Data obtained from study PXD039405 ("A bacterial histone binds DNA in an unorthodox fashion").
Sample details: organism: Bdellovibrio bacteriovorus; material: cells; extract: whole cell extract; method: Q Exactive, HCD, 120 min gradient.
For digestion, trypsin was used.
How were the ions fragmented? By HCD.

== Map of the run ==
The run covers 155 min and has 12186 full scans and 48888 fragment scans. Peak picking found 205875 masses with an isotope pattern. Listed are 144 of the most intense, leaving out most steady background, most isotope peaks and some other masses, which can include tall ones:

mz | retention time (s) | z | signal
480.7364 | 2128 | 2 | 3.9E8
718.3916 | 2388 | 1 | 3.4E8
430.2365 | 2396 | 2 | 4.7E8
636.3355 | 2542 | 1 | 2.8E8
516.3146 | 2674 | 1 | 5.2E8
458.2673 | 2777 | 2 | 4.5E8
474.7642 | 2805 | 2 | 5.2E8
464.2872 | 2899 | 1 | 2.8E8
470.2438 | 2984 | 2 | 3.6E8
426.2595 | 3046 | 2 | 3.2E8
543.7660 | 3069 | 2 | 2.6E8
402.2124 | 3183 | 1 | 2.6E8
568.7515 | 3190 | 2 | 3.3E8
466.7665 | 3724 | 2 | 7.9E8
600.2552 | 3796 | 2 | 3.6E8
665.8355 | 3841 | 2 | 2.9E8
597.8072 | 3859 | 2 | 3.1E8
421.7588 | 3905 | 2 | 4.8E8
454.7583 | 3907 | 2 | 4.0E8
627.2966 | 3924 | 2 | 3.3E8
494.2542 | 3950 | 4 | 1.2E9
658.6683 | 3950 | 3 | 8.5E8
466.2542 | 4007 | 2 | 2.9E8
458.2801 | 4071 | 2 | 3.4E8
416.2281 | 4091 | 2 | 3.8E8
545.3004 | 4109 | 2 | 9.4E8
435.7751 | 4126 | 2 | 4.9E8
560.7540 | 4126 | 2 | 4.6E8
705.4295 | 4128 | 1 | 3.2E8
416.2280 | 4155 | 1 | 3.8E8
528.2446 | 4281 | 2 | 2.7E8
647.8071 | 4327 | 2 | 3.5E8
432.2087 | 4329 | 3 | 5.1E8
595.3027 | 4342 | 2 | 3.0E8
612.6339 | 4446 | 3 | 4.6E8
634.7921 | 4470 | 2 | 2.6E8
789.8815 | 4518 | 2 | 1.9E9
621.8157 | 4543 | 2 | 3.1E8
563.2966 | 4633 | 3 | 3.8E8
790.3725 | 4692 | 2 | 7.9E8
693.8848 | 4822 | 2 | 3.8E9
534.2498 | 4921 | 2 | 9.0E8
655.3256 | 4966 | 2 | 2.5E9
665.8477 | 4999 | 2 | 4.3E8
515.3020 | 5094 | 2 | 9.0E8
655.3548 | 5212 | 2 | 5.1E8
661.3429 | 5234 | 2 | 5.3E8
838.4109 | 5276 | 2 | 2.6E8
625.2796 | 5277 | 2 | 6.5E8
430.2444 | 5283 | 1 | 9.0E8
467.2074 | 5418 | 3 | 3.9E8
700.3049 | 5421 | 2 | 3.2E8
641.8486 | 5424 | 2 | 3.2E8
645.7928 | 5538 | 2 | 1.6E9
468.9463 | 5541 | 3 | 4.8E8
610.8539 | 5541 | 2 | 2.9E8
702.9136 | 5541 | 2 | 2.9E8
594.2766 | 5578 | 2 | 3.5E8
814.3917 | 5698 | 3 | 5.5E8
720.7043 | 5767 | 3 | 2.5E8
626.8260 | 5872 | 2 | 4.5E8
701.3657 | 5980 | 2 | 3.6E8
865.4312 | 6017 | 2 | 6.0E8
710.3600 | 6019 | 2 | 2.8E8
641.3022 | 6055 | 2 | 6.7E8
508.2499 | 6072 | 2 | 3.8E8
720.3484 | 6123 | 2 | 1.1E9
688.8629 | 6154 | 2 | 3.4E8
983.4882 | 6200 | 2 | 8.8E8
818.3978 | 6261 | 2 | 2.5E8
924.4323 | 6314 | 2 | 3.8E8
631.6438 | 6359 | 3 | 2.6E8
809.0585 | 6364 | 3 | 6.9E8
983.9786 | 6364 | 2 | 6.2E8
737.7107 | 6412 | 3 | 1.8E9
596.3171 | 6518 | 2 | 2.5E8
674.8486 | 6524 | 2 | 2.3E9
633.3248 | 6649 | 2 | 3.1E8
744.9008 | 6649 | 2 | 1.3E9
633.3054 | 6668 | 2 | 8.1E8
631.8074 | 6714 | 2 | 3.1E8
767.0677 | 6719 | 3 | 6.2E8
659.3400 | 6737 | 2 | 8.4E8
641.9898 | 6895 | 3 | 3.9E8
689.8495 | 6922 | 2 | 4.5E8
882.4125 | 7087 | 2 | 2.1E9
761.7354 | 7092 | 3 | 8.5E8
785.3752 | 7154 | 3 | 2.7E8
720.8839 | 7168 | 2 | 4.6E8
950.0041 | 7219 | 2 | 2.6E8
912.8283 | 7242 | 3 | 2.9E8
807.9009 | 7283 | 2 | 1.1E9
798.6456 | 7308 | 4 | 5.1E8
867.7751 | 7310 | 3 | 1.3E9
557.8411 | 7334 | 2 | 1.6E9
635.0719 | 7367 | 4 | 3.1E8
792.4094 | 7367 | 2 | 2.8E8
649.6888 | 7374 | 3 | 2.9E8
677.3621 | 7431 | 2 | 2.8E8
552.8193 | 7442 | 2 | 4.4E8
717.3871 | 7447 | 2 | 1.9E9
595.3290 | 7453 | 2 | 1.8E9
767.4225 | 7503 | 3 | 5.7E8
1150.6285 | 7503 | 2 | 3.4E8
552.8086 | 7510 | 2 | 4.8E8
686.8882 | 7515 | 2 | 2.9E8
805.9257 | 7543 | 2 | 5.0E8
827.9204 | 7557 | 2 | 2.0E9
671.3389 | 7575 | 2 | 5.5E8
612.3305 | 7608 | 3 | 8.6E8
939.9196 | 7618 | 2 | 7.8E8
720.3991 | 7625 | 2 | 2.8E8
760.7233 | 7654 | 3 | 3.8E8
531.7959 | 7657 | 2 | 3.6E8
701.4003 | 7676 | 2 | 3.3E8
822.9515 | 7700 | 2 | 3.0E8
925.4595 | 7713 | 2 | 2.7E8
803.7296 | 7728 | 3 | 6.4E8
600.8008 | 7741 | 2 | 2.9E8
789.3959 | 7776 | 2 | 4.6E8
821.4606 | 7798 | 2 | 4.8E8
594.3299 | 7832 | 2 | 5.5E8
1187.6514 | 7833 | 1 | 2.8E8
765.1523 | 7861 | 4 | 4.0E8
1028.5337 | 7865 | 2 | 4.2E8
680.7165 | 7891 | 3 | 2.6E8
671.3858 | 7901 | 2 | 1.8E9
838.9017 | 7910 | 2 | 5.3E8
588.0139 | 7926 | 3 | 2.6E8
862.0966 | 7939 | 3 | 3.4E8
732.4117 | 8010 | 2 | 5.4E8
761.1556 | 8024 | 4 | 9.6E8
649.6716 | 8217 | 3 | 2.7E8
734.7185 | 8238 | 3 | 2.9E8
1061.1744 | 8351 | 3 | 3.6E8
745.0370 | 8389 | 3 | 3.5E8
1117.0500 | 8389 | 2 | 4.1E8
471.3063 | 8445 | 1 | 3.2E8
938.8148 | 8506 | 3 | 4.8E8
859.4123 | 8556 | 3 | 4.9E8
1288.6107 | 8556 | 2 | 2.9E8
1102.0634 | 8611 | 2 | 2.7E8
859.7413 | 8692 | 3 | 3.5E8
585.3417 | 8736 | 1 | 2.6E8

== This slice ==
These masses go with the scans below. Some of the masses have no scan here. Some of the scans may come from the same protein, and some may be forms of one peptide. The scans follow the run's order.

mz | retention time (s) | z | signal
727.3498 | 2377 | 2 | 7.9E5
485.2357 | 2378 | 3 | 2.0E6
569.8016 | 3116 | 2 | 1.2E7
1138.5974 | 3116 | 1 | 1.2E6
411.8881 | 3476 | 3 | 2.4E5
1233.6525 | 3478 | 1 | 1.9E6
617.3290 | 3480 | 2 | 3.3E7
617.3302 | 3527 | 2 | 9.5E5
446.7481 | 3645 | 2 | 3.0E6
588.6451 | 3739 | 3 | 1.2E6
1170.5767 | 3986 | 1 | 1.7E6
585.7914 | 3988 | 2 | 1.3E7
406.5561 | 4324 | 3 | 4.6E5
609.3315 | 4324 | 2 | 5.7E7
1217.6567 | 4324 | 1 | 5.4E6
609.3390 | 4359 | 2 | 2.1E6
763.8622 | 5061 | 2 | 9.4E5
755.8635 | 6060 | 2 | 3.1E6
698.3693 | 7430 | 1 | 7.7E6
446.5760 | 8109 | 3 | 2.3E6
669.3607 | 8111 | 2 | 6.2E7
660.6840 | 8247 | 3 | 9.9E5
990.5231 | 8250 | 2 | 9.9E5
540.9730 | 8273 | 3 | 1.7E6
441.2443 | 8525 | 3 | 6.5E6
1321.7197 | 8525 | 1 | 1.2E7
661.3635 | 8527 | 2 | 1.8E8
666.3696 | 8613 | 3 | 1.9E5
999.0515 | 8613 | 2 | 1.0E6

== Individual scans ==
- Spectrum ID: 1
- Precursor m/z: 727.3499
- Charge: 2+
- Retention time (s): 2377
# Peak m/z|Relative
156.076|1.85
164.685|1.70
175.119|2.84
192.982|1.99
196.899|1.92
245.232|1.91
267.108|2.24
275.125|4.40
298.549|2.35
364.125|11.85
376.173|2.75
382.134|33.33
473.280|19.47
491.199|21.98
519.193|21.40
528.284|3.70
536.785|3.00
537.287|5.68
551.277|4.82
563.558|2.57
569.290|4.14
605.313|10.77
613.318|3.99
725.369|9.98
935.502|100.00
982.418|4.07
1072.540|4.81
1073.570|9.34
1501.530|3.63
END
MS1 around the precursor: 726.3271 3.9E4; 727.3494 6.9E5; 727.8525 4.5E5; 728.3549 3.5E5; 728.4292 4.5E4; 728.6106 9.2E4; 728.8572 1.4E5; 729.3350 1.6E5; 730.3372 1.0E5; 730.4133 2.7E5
Proposed peptides:
1. DEHHPLHDLNAR - 99%
Source protein: NADH dehydrogenase I chain M (nuoM, Q6MGN7)
Peaks accounted for:
m/z 175.119: y1+
m/z 267.108: int(EH)
m/z 275.125: int(HH)
m/z 364.125: b3-H2O+
m/z 382.134: b3+
m/z 473.280: y4+
m/z 491.199: a4+
m/z 519.193: b4+
m/z 536.785: y9++
m/z 605.313: y10++
m/z 725.369: y6+
m/z 935.502: y8+

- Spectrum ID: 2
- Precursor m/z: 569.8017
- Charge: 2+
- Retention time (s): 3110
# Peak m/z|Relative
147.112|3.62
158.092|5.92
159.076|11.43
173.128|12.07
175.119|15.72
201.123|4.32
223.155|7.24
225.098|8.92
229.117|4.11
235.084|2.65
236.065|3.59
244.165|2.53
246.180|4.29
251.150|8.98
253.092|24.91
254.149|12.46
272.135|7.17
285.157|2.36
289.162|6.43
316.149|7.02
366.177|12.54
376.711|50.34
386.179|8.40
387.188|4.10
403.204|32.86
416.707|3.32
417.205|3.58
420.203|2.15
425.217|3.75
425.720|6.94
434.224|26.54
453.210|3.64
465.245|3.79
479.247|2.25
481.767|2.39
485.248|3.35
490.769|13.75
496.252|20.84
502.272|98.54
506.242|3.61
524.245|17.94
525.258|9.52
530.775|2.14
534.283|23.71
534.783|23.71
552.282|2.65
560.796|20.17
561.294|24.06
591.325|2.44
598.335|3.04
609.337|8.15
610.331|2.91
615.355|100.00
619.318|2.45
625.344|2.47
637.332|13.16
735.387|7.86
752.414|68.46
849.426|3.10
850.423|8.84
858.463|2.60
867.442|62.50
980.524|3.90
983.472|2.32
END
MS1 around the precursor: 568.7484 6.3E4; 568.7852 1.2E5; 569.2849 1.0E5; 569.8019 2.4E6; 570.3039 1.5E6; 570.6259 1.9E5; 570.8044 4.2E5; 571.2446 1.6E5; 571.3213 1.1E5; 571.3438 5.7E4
Proposed peptides:
1. ASIDHLVNNR - 99%
Source protein: NADH dehydrogenase I chain M (nuoM, Q6MGN7)
Peaks accounted for:
m/z 158.092: y1-NH3+
m/z 159.076: b2+
m/z 173.128: int(SI-CO)
m/z 175.119: y1+
m/z 201.123: int(SI)
m/z 223.155: int(HL-CO)
m/z 225.098: int(DH-CO)
m/z 229.117: int(ID)
m/z 244.165: a3+
m/z 251.150: int(HL)
m/z 253.092: int(DH)
m/z 254.149: b3-H2O+
m/z 272.135: y2-NH3+
m/z 289.162: y2+
m/z 316.149: int(SID)
m/z 366.177: int(IDH)
m/z 376.711: y6++
m/z 386.179: y3-NH3+
m/z 387.188: b4+
m/z 403.204: y3+
m/z 425.217: y7-H2O++
m/z 425.720: b8++
m/z 434.224: y7++
m/z 453.210: int(SIDH)
m/z 465.245: int(DHLV)
m/z 485.248: y4-NH3+
m/z 490.769: y8++
m/z 496.252: a5+
m/z 502.272: y4+
m/z 524.245: b5+
m/z 534.283: y9++
m/z 534.783: y9++ isotope
m/z 560.796: precursor-H2O++
m/z 561.294: precursor-H2O++ isotope
m/z 598.335: y5-NH3+
m/z 609.337: a6+
m/z 615.355: y5+
m/z 619.318: b6-H2O+
m/z 637.332: b6+
m/z 735.387: y6-NH3+
m/z 752.414: y6+
m/z 849.426: y7-H2O+
m/z 867.442: y7+
m/z 980.524: y8+

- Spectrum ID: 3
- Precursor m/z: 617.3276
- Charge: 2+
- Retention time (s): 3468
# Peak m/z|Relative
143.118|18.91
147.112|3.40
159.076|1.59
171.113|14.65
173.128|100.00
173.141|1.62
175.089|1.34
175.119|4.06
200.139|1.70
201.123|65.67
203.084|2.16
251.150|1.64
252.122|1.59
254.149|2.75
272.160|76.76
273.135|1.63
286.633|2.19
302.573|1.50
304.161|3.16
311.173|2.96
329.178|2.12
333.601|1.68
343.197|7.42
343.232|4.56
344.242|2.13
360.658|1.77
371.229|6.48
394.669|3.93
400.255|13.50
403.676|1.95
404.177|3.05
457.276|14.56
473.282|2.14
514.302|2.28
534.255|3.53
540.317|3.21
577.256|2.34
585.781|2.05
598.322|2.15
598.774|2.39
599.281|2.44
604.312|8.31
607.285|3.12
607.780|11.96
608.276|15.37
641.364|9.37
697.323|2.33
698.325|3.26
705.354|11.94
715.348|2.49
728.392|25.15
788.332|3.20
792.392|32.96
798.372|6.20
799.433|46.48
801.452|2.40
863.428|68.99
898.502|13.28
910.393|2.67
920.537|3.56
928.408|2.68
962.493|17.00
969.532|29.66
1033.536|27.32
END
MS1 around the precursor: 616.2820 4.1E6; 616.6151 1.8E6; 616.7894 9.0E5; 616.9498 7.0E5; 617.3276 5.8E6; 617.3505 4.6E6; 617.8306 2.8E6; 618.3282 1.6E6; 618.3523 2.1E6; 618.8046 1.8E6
Proposed peptides:
1. SIAVASTM[Oxidation]GPGVK - 99%
Source protein: Large ribosomal subunit protein uL1 (rplA, Q6MJ04)
Peaks accounted for:
m/z 143.118: int(AV-CO)
m/z 147.112: y1+
m/z 159.076: int(AS)
m/z 171.113: int(AV)
m/z 173.128: a2+
m/z 201.123: b2+
m/z 254.149: b3-H2O+
m/z 272.160: b3+
m/z 311.173: int(GPGV)
m/z 343.232: a4+
m/z 371.229: b4+
m/z 400.255: y4+
m/z 457.276: y5+
m/z 540.317: y6-CH4SO+
m/z 604.312: y6+
m/z 641.364: y7-CH4SO+
m/z 705.354: y7+
m/z 728.392: y8-CH4SO+
m/z 792.392: y8+
m/z 799.433: y9-CH4SO+
m/z 863.428: y9+
m/z 898.502: y10-CH4SO+
m/z 962.493: y10+
m/z 969.532: y11-CH4SO+
m/z 1033.536: y11+

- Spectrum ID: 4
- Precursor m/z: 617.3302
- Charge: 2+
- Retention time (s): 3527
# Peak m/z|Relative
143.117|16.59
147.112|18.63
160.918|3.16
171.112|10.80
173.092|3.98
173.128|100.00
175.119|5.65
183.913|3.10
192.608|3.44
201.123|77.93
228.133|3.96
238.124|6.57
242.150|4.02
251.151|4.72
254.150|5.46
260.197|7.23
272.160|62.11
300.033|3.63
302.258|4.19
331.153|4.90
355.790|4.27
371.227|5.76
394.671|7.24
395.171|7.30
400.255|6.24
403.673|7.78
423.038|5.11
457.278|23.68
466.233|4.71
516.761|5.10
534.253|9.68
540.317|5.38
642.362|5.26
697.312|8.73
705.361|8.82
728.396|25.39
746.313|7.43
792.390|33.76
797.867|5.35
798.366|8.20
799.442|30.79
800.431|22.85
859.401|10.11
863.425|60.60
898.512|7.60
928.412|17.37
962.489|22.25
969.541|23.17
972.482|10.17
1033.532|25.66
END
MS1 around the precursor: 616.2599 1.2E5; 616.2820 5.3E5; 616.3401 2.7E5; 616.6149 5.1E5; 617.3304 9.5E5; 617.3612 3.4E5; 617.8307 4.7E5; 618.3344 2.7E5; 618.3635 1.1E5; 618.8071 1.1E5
The same precursor as scan 3. The peaks in common include that scan's y1+, y4+, y5+, y7+, y8+, y9+, y10+ and y11+.
Proposed peptides:
1. SIAVASTM[Oxidation]GPGVK - 99%
Source protein: Large ribosomal subunit protein uL1 (rplA, Q6MJ04)
Peaks accounted for:
m/z 143.117: int(AV-CO)
m/z 147.112: y1+
m/z 171.112: int(AV)
m/z 173.128: a2+
m/z 201.123: b2+
m/z 242.150: int(AVA)
m/z 254.150: b3-H2O+
m/z 272.160: b3+
m/z 371.227: b4+
m/z 400.255: y4+
m/z 457.278: y5+
m/z 705.361: y7+
m/z 728.396: y8-CH4SO+
m/z 792.390: y8+
m/z 863.425: y9+
m/z 962.489: y10+
m/z 1033.532: y11+

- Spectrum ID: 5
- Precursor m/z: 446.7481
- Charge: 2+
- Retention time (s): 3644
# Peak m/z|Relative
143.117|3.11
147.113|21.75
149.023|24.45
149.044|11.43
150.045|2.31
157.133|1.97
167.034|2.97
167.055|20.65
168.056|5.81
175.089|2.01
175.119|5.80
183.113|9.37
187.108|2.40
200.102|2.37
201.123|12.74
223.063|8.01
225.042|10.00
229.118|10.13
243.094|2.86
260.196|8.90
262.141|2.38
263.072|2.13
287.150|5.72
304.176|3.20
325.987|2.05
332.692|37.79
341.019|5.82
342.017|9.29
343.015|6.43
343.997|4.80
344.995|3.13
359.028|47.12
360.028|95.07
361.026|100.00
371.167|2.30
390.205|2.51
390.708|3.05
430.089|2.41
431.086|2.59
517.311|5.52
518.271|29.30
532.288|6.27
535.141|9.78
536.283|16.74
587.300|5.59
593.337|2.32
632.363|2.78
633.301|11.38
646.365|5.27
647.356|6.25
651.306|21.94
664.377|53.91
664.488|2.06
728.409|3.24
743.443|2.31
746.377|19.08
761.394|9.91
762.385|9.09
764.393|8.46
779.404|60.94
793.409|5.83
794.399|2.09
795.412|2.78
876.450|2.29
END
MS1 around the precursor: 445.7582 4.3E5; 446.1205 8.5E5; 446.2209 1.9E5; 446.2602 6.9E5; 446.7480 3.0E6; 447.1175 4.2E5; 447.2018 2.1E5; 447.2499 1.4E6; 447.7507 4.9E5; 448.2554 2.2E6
Proposed peptides:
1. LDFRVDK - 99%
Source protein: Large ribosomal subunit protein uL1 (rplA, Q6MJ04)
Peaks accounted for:
m/z 147.113: y1+
m/z 201.123: a2+
m/z 229.118: b2+
m/z 262.141: y2+
m/z 332.692: y5++
m/z 390.205: y6++
m/z 517.311: y4+
m/z 518.271: int(DFRV)
m/z 532.288: b4+
m/z 646.365: y5-H2O+
m/z 647.356: y5-NH3+
m/z 664.377: y5+
m/z 746.377: b6+
m/z 761.394: y6-H2O+
m/z 762.385: y6-NH3+
m/z 779.404: y6+

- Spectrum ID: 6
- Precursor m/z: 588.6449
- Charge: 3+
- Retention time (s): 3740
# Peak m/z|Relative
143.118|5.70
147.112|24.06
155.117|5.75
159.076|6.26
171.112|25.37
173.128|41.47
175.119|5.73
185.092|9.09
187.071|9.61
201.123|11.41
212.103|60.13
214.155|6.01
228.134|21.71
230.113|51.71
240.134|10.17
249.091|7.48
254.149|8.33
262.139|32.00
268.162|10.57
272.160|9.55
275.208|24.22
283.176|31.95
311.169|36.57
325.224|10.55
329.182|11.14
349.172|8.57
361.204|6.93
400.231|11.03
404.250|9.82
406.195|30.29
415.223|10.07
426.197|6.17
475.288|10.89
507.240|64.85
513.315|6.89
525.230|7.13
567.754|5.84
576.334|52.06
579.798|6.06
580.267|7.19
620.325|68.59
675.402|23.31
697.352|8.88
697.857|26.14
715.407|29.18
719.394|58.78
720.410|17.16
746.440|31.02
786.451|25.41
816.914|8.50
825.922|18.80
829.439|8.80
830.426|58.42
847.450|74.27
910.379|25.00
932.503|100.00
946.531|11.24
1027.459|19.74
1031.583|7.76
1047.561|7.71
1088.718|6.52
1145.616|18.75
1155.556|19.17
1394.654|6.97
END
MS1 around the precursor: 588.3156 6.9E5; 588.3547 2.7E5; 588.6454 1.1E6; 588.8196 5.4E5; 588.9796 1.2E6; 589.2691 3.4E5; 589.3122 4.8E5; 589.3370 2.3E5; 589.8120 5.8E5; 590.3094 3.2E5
Proposed peptides:
1. IGTVTM[Oxidation]NVGEAVTAEKK - 99%
Source protein: Large ribosomal subunit protein uL1 (rplA, Q6MJ04)
Peaks accounted for:
m/z 143.118: a2+
m/z 147.112: y1+
m/z 171.112: b2+
m/z 254.149: b3-H2O+
m/z 272.160: b3+
m/z 275.208: y2+
m/z 311.169: int(AEK-H2O)
m/z 329.182: int(AEK)
m/z 404.250: y3+
m/z 475.288: y4+
m/z 576.334: y5+
m/z 675.402: y6+
m/z 697.352: y13++
m/z 746.440: y7+
m/z 816.914: y16-H2O++
m/z 825.922: y16++
m/z 932.503: y9+
m/z 1145.616: y11+

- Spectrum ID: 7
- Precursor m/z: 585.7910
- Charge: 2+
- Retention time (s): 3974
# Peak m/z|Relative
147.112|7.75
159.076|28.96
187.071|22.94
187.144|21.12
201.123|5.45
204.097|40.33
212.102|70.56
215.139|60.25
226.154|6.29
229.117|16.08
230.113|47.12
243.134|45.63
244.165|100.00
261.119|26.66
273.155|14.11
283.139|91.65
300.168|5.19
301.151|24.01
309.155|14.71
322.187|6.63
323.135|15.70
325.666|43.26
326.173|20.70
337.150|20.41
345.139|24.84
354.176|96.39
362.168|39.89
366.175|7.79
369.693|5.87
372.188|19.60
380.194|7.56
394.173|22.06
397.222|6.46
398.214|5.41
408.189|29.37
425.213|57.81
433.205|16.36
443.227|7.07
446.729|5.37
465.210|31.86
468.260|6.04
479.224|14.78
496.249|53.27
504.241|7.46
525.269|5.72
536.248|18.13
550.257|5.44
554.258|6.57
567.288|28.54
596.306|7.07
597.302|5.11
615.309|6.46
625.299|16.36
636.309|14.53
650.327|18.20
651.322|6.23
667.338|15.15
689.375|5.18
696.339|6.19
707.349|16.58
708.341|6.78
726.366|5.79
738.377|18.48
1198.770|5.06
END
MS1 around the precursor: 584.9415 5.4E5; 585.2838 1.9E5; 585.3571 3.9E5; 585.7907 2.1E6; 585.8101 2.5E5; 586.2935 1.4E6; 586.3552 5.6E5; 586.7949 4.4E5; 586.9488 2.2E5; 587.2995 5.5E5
Proposed peptides:
1. IEPNAAAAATGAN - 99%
Source protein: Large ribosomal subunit protein uL1 (rplA, Q6MJ04)
Peaks accounted for:
m/z 187.071: y2-NH3+
m/z 204.097: y2+
m/z 212.102: int(ATG-H2O)
m/z 215.139: a2+
m/z 230.113: int(ATG)
m/z 243.134: b2+
m/z 261.119: y3+
m/z 283.139: int(PNA)
m/z 301.151: int(AATG)
m/z 345.139: y4-NH3+
m/z 354.176: int(PNAA)
m/z 362.168: y4+
m/z 425.213: int(PNAAA)
m/z 433.205: y5+
m/z 496.249: int(PNAAAA)
m/z 504.241: y6+
m/z 525.269: b5+
m/z 596.306: b6+
m/z 667.338: b7+
m/z 738.377: b8+

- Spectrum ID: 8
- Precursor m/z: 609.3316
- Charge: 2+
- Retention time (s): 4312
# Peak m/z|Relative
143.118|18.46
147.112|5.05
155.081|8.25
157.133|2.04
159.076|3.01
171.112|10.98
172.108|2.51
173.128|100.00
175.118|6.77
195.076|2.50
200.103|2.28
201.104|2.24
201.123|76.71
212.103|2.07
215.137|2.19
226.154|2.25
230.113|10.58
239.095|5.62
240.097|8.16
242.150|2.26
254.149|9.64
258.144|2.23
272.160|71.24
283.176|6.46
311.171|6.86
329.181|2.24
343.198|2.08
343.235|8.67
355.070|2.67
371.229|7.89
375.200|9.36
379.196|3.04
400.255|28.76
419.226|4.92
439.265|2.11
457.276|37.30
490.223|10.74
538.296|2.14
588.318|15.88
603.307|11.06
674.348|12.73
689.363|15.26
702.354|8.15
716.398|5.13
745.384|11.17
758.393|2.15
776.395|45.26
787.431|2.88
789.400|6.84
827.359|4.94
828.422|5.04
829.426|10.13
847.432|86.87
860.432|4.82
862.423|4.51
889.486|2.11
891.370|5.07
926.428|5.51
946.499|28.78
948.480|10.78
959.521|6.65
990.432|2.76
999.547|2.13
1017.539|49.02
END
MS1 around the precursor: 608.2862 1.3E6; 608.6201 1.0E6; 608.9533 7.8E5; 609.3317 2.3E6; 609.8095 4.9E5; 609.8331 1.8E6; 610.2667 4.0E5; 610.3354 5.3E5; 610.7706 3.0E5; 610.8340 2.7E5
Against scan 3, the neutral mass is about 15.99 Da lighter. Recurring here: scan 3's b2+, b3+, b4+, y1+, y4+ and y5+. Shifted by that mass: scan 3's y6+ to 588.318, y7+ to 689.363, y8+ to 776.395, y9+ to 847.432, y10+ to 946.499.
Proposed peptides:
1. SIAVASTMGPGVK - 99%
Source protein: Large ribosomal subunit protein uL1 (rplA, Q6MJ04)
Peaks accounted for:
m/z 143.118: int(AV-CO)
m/z 147.112: y1+
m/z 155.081: int(GP)
m/z 159.076: int(AS)
m/z 171.112: int(AV)
m/z 173.128: a2+
m/z 201.123: b2+
m/z 212.103: int(GPG)
m/z 242.150: int(AVA)
m/z 254.149: b3-H2O+
m/z 258.144: int(VAS)
m/z 272.160: b3+
m/z 311.171: int(GPGV)
m/z 329.181: int(AVAS)
m/z 343.235: a4+
m/z 371.229: b4+
m/z 400.255: y4+
m/z 457.276: y5+
m/z 588.318: y6+
m/z 689.363: y7+
m/z 776.395: y8+
m/z 829.426: y9-H2O+
m/z 847.432: y9+
m/z 946.499: y10+
m/z 1017.539: y11+
Probably mixed in: QAITAAGTGC[Carbamidomethyl]M[Oxidation]AAIDAER (3+), giving y1+ 175.118, b2+ 200.103, y3+ 375.200, y4+ 490.223, y5+ 603.307, y6+ 674.348, y7+ 745.384

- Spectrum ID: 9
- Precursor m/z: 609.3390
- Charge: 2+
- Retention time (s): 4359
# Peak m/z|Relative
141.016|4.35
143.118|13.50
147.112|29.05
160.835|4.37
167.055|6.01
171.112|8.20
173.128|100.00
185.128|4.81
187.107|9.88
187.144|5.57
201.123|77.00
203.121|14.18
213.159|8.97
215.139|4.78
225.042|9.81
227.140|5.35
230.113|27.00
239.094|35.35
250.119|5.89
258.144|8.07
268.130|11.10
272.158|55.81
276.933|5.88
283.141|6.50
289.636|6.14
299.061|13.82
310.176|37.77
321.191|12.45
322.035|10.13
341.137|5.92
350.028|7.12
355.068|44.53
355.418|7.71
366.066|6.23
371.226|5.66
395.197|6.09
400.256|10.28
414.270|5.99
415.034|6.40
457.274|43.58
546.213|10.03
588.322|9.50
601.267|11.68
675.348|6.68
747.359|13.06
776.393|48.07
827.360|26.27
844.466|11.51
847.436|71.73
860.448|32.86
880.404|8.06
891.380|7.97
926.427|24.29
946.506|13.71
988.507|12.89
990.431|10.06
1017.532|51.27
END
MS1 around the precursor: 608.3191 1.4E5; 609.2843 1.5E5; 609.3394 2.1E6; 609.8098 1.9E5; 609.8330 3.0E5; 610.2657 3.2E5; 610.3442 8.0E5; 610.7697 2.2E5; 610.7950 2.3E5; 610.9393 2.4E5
Same precursor as scan 8. Shared peaks include that scan's y1+, y4+, y5+, y6+, y8+, y9+, y10+ and y11+.
Proposed peptides:
1. SIAVASTMGPGVK - 90%
Source protein: Large ribosomal subunit protein uL1 (rplA, Q6MJ04)
Peaks accounted for:
m/z 143.118: int(AV-CO)
m/z 147.112: y1+
m/z 171.112: int(AV)
m/z 173.128: a2+
m/z 185.128: int(IA)
m/z 201.123: b2+
m/z 258.144: int(VAS)
m/z 272.158: b3+
m/z 371.226: b4+
m/z 400.256: y4+
m/z 457.274: y5+
m/z 588.322: y6+
m/z 776.393: y8+
m/z 847.436: y9+
m/z 946.506: y10+
m/z 1017.532: y11+

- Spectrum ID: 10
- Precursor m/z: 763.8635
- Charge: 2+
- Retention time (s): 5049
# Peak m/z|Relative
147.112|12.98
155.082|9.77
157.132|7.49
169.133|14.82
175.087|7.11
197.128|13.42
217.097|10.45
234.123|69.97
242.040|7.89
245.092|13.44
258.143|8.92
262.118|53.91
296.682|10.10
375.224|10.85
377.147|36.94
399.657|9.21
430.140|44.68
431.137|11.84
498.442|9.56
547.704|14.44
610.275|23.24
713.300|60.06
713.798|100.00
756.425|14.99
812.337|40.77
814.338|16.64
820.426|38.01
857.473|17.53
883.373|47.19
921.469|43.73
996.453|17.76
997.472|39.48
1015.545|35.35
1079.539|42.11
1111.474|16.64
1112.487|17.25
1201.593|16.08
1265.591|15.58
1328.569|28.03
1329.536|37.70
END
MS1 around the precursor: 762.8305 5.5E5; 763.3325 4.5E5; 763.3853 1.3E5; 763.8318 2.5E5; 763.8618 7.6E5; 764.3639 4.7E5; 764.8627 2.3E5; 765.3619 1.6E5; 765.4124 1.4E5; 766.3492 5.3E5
Proposed peptides:
1. NFDASATGLQM[Oxidation]VEK - 99%
Source protein: NADH dehydrogenase I chain M (nuoM, Q6MGN7)
Peaks accounted for:
m/z 147.112: y1+
m/z 234.123: a2+
m/z 245.092: b2-NH3+
m/z 258.143: y2-H2O+
m/z 262.118: b2+
m/z 375.224: y3+
m/z 377.147: b3+
m/z 756.425: y7-CH4SO+
m/z 820.426: y7+
m/z 857.473: y8-CH4SO+
m/z 921.469: y8+
m/z 1015.545: y10-CH4SO+
m/z 1079.539: y10+
m/z 1265.591: y12+
Probably mixed in: VPGC[Carbamidomethyl]DLASDQFC[Carbamidomethyl]R (2+), giving b2+ 197.128, y4+ 610.275, y6+ 812.337, y7+ 883.373, y8+ 996.453

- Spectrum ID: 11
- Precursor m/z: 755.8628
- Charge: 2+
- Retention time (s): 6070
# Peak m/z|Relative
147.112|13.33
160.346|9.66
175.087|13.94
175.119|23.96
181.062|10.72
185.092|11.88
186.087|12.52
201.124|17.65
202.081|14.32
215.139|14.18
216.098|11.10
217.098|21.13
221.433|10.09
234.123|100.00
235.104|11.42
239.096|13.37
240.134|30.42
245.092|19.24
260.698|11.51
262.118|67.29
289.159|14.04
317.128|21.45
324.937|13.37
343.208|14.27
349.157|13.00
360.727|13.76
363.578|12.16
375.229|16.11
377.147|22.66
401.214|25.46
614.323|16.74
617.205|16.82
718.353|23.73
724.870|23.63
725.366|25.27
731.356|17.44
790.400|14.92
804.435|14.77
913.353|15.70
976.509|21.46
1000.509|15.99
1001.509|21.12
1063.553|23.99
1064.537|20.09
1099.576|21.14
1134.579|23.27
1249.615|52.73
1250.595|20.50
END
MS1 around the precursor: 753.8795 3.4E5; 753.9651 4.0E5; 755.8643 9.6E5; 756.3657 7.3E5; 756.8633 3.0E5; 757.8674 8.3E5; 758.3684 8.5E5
Against scan 10, the neutral mass is about 16.00 Da lighter. The peaks in common include that scan's b2+, b3+, y1+ and y3+. Moved by the same mass: scan 10's y7+ to 804.435, y10+ to 1063.553, y12+ to 1249.615.
Proposed peptides:
1. NFDASATGLQMVEK - 99%
Source protein: NADH dehydrogenase I chain M (nuoM, Q6MGN7)
Peaks accounted for:
m/z 147.112: y1+
m/z 234.123: a2+
m/z 245.092: b2-NH3+
m/z 262.118: b2+
m/z 349.157: a3+
m/z 375.229: y3+
m/z 377.147: b3+
m/z 804.435: y7+
m/z 976.509: y9+
m/z 1063.553: y10+
m/z 1134.579: y11+
m/z 1249.615: y12+

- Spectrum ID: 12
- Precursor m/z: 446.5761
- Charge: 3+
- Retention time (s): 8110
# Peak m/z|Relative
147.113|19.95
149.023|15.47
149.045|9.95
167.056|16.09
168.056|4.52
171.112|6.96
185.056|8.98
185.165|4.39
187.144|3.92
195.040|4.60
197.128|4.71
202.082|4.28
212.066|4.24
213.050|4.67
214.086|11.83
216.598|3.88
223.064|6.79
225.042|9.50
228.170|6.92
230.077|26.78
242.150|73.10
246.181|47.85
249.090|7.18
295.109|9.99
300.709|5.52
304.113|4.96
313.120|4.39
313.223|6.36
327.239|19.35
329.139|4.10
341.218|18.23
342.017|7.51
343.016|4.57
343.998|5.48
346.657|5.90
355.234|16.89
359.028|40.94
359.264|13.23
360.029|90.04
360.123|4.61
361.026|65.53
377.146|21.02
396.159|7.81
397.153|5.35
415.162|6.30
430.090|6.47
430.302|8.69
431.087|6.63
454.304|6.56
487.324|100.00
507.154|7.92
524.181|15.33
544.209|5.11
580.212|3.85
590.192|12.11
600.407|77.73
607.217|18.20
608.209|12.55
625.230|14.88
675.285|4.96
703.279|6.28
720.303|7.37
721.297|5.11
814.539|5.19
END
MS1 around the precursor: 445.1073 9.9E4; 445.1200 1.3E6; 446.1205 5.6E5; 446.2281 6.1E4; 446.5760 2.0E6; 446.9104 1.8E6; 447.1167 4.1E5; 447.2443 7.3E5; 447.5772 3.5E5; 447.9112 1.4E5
Proposed peptides:
1. DNFM[Oxidation]TLLGAIVK - 99%
Source protein: Large ribosomal subunit protein uL1 (rplA, Q6MJ04)
Peaks accounted for:
m/z 147.113: y1+
m/z 171.112: int(LG)
m/z 202.082: a2+
m/z 212.066: b2-H2O+
m/z 213.050: b2-NH3+
m/z 228.170: y2-H2O+
m/z 230.077: b2+
m/z 242.150: int(LGA)
m/z 246.181: y2+
m/z 249.090: int(M[Oxidation]T)
m/z 295.109: int(FM[Oxidation])
m/z 300.709: y6++
m/z 341.218: int(GAIV)
m/z 355.234: int(LLGA)
m/z 359.264: y3+
m/z 377.146: b3+
m/z 396.159: int(FM[Oxidation]T)
m/z 430.302: y4+
m/z 487.324: y5+
m/z 507.154: b4-NH3+
m/z 524.181: b4+
m/z 600.407: y6+
m/z 607.217: b5-H2O+
m/z 625.230: b5+
m/z 720.303: b6-H2O+
m/z 814.539: y8+

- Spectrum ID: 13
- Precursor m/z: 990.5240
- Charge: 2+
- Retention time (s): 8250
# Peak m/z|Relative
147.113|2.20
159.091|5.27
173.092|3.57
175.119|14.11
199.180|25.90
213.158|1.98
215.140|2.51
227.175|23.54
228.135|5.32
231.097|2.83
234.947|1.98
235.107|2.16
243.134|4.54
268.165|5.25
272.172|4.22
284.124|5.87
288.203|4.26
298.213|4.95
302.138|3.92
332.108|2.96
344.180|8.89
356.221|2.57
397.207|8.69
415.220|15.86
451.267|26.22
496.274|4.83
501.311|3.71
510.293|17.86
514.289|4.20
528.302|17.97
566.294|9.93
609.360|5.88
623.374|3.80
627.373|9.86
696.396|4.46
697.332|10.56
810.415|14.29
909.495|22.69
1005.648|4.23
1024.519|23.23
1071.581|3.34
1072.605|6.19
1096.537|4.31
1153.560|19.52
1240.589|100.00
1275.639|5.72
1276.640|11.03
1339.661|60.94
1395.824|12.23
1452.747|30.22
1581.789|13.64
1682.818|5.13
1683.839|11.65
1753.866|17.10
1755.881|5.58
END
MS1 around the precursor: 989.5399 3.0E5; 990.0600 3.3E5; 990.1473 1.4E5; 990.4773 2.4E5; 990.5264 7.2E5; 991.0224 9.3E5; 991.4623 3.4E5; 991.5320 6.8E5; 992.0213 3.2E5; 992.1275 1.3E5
Proposed peptides:
1. LIATELVSEDVLMDYIR - 99%
Source protein: Uncharacterized protein (Bd3660, Q6MH93)
Peaks accounted for:
m/z 173.092: int(AT)
m/z 175.119: y1+
m/z 199.180: a2+
m/z 213.158: int(LV)
m/z 215.140: int(EL-CO)
m/z 227.175: b2+
m/z 231.097: int(TE)
m/z 243.134: int(EL)
m/z 288.203: y2+
m/z 298.213: b3+
m/z 332.108: int(SED)
m/z 344.180: int(TEL)
m/z 415.220: int(IATE)
m/z 451.267: y3+
m/z 510.293: b5-H2O+
m/z 528.302: b5+
m/z 566.294: y4+
m/z 623.374: b6-H2O+
m/z 697.332: y5+
m/z 810.415: y6+
m/z 909.495: y7+
m/z 1024.519: y8+
m/z 1153.560: y9+
m/z 1240.589: y10+
m/z 1339.661: y11+
m/z 1452.747: y12+
m/z 1581.789: y13+
m/z 1682.818: y14+
m/z 1753.866: y15+

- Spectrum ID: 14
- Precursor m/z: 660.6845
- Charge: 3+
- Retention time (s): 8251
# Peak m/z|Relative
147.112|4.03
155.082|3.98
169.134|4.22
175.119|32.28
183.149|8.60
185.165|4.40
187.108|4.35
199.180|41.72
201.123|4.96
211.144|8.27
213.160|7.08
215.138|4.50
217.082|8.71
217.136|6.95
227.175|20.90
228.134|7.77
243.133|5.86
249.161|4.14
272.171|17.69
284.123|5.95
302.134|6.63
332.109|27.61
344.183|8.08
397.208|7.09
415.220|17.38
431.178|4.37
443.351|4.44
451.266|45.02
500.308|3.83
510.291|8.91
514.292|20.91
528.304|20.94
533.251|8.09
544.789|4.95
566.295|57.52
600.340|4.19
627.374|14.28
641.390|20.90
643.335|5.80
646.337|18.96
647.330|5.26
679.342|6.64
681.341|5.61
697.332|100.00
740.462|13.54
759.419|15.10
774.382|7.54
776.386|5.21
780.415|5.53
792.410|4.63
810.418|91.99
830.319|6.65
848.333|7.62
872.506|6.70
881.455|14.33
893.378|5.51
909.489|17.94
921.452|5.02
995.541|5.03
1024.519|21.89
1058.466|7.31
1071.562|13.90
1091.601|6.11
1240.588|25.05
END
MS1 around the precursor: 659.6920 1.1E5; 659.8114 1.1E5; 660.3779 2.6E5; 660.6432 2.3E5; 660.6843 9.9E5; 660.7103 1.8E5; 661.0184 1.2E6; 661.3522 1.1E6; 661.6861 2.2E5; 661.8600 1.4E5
The same neutral mass as scan 13, in a different charge state and at about the same time. Recurring here: that scan's y1+, y3+, y4+, y5+, y6+, y7+, y8+ and y10+.
Proposed peptides:
1. LIATELVSEDVLMDYIR - 99%
Source protein: Uncharacterized protein (Bd3660, Q6MH93)
Peaks accounted for:
m/z 175.119: y1+
m/z 185.165: int(LV-CO)
m/z 187.108: int(VS)
m/z 199.180: a2+
m/z 213.160: int(LV)
m/z 215.138: int(EL-CO)
m/z 217.082: int(SE)
m/z 227.175: b2+
m/z 243.133: int(EL)
m/z 284.123: int(ATE-H2O)
m/z 302.134: int(ATE)
m/z 332.109: int(SED)
m/z 344.183: int(TEL)
m/z 415.220: int(IATE)
m/z 431.178: int(VSED)
m/z 451.266: y3+
m/z 500.308: a5+
m/z 510.291: b5-H2O+
m/z 528.304: b5+
m/z 566.295: y4+
m/z 641.390: b6+
m/z 697.332: y5+
m/z 740.462: b7+
m/z 792.410: y6-H2O+
m/z 810.418: y6+
m/z 909.489: y7+
m/z 1024.519: y8+
m/z 1071.562: b10+
m/z 1240.588: y10+

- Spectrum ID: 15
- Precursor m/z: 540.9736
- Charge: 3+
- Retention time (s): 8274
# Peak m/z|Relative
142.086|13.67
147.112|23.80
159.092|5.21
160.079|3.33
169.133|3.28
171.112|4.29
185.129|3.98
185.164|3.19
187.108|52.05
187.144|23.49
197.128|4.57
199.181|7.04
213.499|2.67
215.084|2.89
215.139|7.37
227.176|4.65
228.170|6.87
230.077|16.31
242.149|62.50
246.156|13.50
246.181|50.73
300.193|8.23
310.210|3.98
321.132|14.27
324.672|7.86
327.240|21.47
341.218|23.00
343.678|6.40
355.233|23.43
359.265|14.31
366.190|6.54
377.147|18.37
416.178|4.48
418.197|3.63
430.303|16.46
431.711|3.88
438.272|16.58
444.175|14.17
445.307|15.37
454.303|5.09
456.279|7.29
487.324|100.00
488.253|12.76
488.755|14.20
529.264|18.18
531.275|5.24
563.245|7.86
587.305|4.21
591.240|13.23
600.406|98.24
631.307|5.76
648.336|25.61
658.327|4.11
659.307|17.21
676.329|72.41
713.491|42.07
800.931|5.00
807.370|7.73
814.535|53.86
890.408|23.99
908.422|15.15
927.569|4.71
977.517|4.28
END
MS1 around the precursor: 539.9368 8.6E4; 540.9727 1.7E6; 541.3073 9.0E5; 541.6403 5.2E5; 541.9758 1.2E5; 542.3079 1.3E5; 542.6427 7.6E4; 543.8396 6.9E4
Compared with scan 12, the neutral mass is about 283.19 Da heavier. Recurring here: scan 12's y1+, y2+, y3+, y4+, y5+, y6+ and y8+. Shifted by that mass: scan 12's b4+ to 807.370 (b6+ here), b5+ to 908.422 (b7+ here).
Proposed peptides:
1. LK[Carboxymethyl]DNFMTLLGAIVK - 70%
2. something unlisted - 30%
Source protein: Large ribosomal subunit protein uL1 (rplA, Q6MJ04), if the peptide is right
Peaks accounted for:
m/z 142.086: b2-NH3++
m/z 147.112: y1+
m/z 171.112: int(LG)
m/z 185.129: int(AI)
m/z 187.144: int(TL-CO)
m/z 197.128: int(TL-H2O)
m/z 199.181: int(LL-CO)
m/z 215.139: int(TL)
m/z 227.176: int(LL)
m/z 228.170: y2-H2O+
m/z 230.077: int(DN)
m/z 242.149: int(LGA)
m/z 246.181: y2+
m/z 300.193: b2+
m/z 341.218: int(GAIV)
m/z 355.233: int(LLGA)
m/z 359.265: y3+
m/z 377.147: int(DNF)
m/z 416.178: int(K[Carboxymethyl]DN)
m/z 430.303: y4+
m/z 487.324: y5+
m/z 529.264: b4+
m/z 563.245: int(K[Carboxymethyl]DNF)
m/z 587.305: b10-H2O++
m/z 600.406: y6+
m/z 648.336: a5+
m/z 658.327: b5-H2O+
m/z 659.307: b5-NH3+
m/z 676.329: b5+
m/z 713.491: y7+
m/z 807.370: b6+
m/z 814.535: y8+
m/z 890.408: b7-H2O+
m/z 908.422: b7+
m/z 927.569: y9-H2O+

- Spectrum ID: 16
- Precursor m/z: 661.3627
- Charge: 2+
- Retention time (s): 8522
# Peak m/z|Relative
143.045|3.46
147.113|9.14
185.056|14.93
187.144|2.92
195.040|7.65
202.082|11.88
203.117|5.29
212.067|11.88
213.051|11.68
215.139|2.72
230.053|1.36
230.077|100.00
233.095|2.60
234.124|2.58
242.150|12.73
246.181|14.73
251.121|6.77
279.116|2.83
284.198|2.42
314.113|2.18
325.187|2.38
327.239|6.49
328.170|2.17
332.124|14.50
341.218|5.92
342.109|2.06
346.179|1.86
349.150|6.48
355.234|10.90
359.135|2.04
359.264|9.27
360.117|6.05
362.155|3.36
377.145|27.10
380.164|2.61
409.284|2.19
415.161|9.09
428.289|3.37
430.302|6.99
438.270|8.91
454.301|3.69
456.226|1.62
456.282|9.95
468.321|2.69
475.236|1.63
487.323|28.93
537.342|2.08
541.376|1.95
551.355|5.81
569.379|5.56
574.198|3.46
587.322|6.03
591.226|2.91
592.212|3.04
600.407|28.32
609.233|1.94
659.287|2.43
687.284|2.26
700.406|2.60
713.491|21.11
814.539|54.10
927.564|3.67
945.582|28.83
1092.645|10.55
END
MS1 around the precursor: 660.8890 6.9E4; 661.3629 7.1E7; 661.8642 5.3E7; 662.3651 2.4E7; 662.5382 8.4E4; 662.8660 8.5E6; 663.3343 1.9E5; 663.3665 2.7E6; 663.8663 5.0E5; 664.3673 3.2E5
Against scan 12, the neutral mass is about 16.00 Da lighter. Recurring here: scan 12's b3+, y1+, y2+, y3+, y4+, y5+, y6+ and y8+. Moved by the same mass: that scan's b5+ to 609.233.
Proposed peptides:
1. DNFMTLLGAIVK - 99%
Source protein: Large ribosomal subunit protein uL1 (rplA, Q6MJ04)
Peaks accounted for:
m/z 147.113: y1+
m/z 187.144: int(TL-CO)
m/z 202.082: a2+
m/z 212.067: b2-H2O+
m/z 213.051: b2-NH3+
m/z 215.139: int(TL)
m/z 230.077: b2+
m/z 233.095: int(MT)
m/z 242.150: int(LGA)
m/z 246.181: y2+
m/z 251.121: int(FM-CO)
m/z 279.116: int(FM)
m/z 284.198: int(LLG)
m/z 328.170: int(MTL-H2O)
m/z 341.218: int(GAIV)
m/z 346.179: int(MTL)
m/z 349.150: a3+
m/z 355.234: int(LLGA)
m/z 359.135: b3-H2O+
m/z 359.264: y3+
m/z 360.117: b3-NH3+
m/z 362.155: int(FMT-H2O)
m/z 377.145: b3+
m/z 380.164: int(FMT)
m/z 430.302: y4+
m/z 487.323: y5+
m/z 591.226: b5-H2O+
m/z 592.212: b5-NH3+
m/z 600.407: y6+
m/z 609.233: b5+
m/z 713.491: y7+
m/z 814.539: y8+
m/z 927.564: y9-H2O+
m/z 945.582: y9+
m/z 1092.645: y10+

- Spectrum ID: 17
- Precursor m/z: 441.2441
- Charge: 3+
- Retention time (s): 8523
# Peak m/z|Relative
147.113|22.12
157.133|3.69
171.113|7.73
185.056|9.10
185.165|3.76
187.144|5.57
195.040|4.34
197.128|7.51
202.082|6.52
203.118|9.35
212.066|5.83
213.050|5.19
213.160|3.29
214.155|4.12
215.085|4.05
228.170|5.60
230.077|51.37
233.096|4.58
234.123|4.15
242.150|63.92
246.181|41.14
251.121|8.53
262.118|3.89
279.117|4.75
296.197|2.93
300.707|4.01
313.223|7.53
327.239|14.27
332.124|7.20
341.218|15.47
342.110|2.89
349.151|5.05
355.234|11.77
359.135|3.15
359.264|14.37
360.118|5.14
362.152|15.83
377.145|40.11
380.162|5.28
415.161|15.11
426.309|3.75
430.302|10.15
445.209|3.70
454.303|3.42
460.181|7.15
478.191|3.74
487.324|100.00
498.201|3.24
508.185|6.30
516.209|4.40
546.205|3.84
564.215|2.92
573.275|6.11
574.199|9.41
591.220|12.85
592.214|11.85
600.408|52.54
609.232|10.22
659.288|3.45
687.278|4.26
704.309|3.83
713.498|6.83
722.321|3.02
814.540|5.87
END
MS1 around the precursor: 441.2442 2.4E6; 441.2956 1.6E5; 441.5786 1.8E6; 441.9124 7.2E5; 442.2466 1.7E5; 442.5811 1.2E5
The same neutral mass as scan 16, at another charge and at about the same time. Recurring here: scan 16's y1+, y2+, y3+, y4+, y5+, y6+, y7+ and y8+.
Proposed peptides:
1. DNFMTLLGAIVK - 99%
Source protein: Large ribosomal subunit protein uL1 (rplA, Q6MJ04)
Peaks accounted for:
m/z 147.113: y1+
m/z 171.113: int(LG)
m/z 185.165: int(IV-CO)
m/z 202.082: a2+
m/z 212.066: b2-H2O+
m/z 213.050: b2-NH3+
m/z 213.160: int(IV)
m/z 215.085: int(MT-H2O)
m/z 228.170: y2-H2O+
m/z 230.077: b2+
m/z 233.096: int(MT)
m/z 234.123: int(NF-CO)
m/z 242.150: int(LGA)
m/z 246.181: y2+
m/z 251.121: int(FM-CO)
m/z 262.118: int(NF)
m/z 279.117: int(FM)
m/z 300.707: y6++
m/z 341.218: int(GAIV)
m/z 349.151: a3+
m/z 355.234: int(LLGA)
m/z 359.135: b3-H2O+
m/z 359.264: y3+
m/z 360.118: b3-NH3+
m/z 362.152: int(FMT-H2O)
m/z 377.145: b3+
m/z 380.162: int(FMT)
m/z 430.302: y4+
m/z 487.324: y5+
m/z 508.185: b4+
m/z 591.220: b5-H2O+
m/z 600.408: y6+
m/z 609.232: b5+
m/z 704.309: b6-H2O+
m/z 713.498: y7+
m/z 722.321: b6+
m/z 814.540: y8+

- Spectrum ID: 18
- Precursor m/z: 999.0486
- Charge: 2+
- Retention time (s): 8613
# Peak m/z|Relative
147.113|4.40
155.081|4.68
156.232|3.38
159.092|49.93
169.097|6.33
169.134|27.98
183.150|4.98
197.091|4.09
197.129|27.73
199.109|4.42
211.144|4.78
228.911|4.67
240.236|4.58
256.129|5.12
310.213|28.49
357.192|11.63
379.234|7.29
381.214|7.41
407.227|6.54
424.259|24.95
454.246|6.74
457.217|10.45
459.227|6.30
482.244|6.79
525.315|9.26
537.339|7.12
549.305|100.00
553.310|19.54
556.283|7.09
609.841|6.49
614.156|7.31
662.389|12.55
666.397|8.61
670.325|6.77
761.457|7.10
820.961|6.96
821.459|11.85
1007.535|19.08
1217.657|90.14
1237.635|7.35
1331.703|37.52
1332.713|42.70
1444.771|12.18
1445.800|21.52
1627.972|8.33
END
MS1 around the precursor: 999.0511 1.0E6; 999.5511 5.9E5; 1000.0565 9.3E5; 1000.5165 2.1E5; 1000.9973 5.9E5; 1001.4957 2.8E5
Proposed peptides:
1. IGWPVLNPLMDVLPASFK - 99%
Source protein: Uncharacterized protein (Bd3660, Q6MH93)
Peaks accounted for:
m/z 147.113: y1+
m/z 159.092: Imm-W
m/z 169.097: int(PA)
m/z 169.134: int(PV-CO)
m/z 183.150: int(PL-CO)
m/z 197.129: int(PV)
m/z 211.144: int(PL)
m/z 256.129: int(PAS)
m/z 310.213: int(PVL)
m/z 357.192: b3+
m/z 381.214: y3+
m/z 424.259: int(PVLN)
m/z 454.246: b4+
m/z 459.227: int(LMDV)
m/z 525.315: a5+
m/z 549.305: y5+
m/z 553.310: b5+
m/z 556.283: int(PLMDV)
m/z 662.389: y6+
m/z 666.397: b6+
m/z 761.457: y7+
m/z 820.961: y15++
m/z 821.459: y15++ isotope
m/z 1007.535: y9+
m/z 1217.657: y11+
m/z 1331.703: y12+
m/z 1332.713: y12+ isotope
m/z 1444.771: y13+

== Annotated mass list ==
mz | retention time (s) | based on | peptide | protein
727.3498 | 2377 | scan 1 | DEHHPLHDLNAR | nuoM
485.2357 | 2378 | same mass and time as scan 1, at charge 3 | DEHHPLHDLNAR | nuoM
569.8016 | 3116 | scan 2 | ASIDHLVNNR | nuoM
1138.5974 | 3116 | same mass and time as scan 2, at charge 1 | ASIDHLVNNR | nuoM
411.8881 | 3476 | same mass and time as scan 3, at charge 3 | SIAVASTM[Oxidation]GPGVK | rplA
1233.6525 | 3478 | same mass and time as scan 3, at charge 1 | SIAVASTM[Oxidation]GPGVK | rplA
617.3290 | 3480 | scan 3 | SIAVASTM[Oxidation]GPGVK | rplA
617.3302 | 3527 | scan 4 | SIAVASTM[Oxidation]GPGVK | rplA
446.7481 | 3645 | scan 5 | LDFRVDK | rplA
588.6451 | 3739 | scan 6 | IGTVTM[Oxidation]NVGEAVTAEKK | rplA
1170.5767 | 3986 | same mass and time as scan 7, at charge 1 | IEPNAAAAATGAN | rplA
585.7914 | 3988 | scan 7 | IEPNAAAAATGAN | rplA
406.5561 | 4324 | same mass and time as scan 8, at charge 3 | SIAVASTMGPGVK | rplA
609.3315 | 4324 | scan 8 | SIAVASTMGPGVK | rplA
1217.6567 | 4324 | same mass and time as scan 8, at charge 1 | SIAVASTMGPGVK | rplA
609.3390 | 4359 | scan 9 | SIAVASTMGPGVK | rplA
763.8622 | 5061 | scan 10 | NFDASATGLQM[Oxidation]VEK | nuoM
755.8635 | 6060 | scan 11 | NFDASATGLQMVEK | nuoM
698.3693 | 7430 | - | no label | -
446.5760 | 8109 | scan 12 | DNFM[Oxidation]TLLGAIVK | rplA
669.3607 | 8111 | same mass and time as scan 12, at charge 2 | DNFM[Oxidation]TLLGAIVK | rplA
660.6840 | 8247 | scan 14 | LIATELVSEDVLMDYIR | Uncharacterized protein (Q6MH93)
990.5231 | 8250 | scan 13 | LIATELVSEDVLMDYIR | Uncharacterized protein (Q6MH93)
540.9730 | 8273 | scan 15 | LK[Carboxymethyl]DNFMTLLGAIVK (uncertain) | rplA, if the peptide is right
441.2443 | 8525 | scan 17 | DNFMTLLGAIVK | rplA
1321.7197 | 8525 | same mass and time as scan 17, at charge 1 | DNFMTLLGAIVK | rplA
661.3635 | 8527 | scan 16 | DNFMTLLGAIVK | rplA
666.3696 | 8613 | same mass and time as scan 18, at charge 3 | IGWPVLNPLMDVLPASFK | Uncharacterized protein (Q6MH93)
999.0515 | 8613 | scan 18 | IGWPVLNPLMDVLPASFK | Uncharacterized protein (Q6MH93)

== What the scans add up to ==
- Scans 1, 2, 10 and 11: 3 peptides of NADH dehydrogenase I chain M (nuoM, Q6MGN7). These scans cover residues 47-60, 447-458 and 486-495 of its 517 residues.
- Scans 3, 4, 5, 6, 7, 8, 9, 12, 16 and 17: 5 peptides of Large ribosomal subunit protein uL1 (rplA, Q6MJ04). These scans cover residues 140-156, 159-165, 185-196 and 209-234 of its 234 residues. Scan 15 may belong here too.
- Scans 13, 14 and 18: 2 peptides of Uncharacterized protein (Bd3660, Q6MH93). These scans cover residues 78-95 and 105-121 of its 296 residues.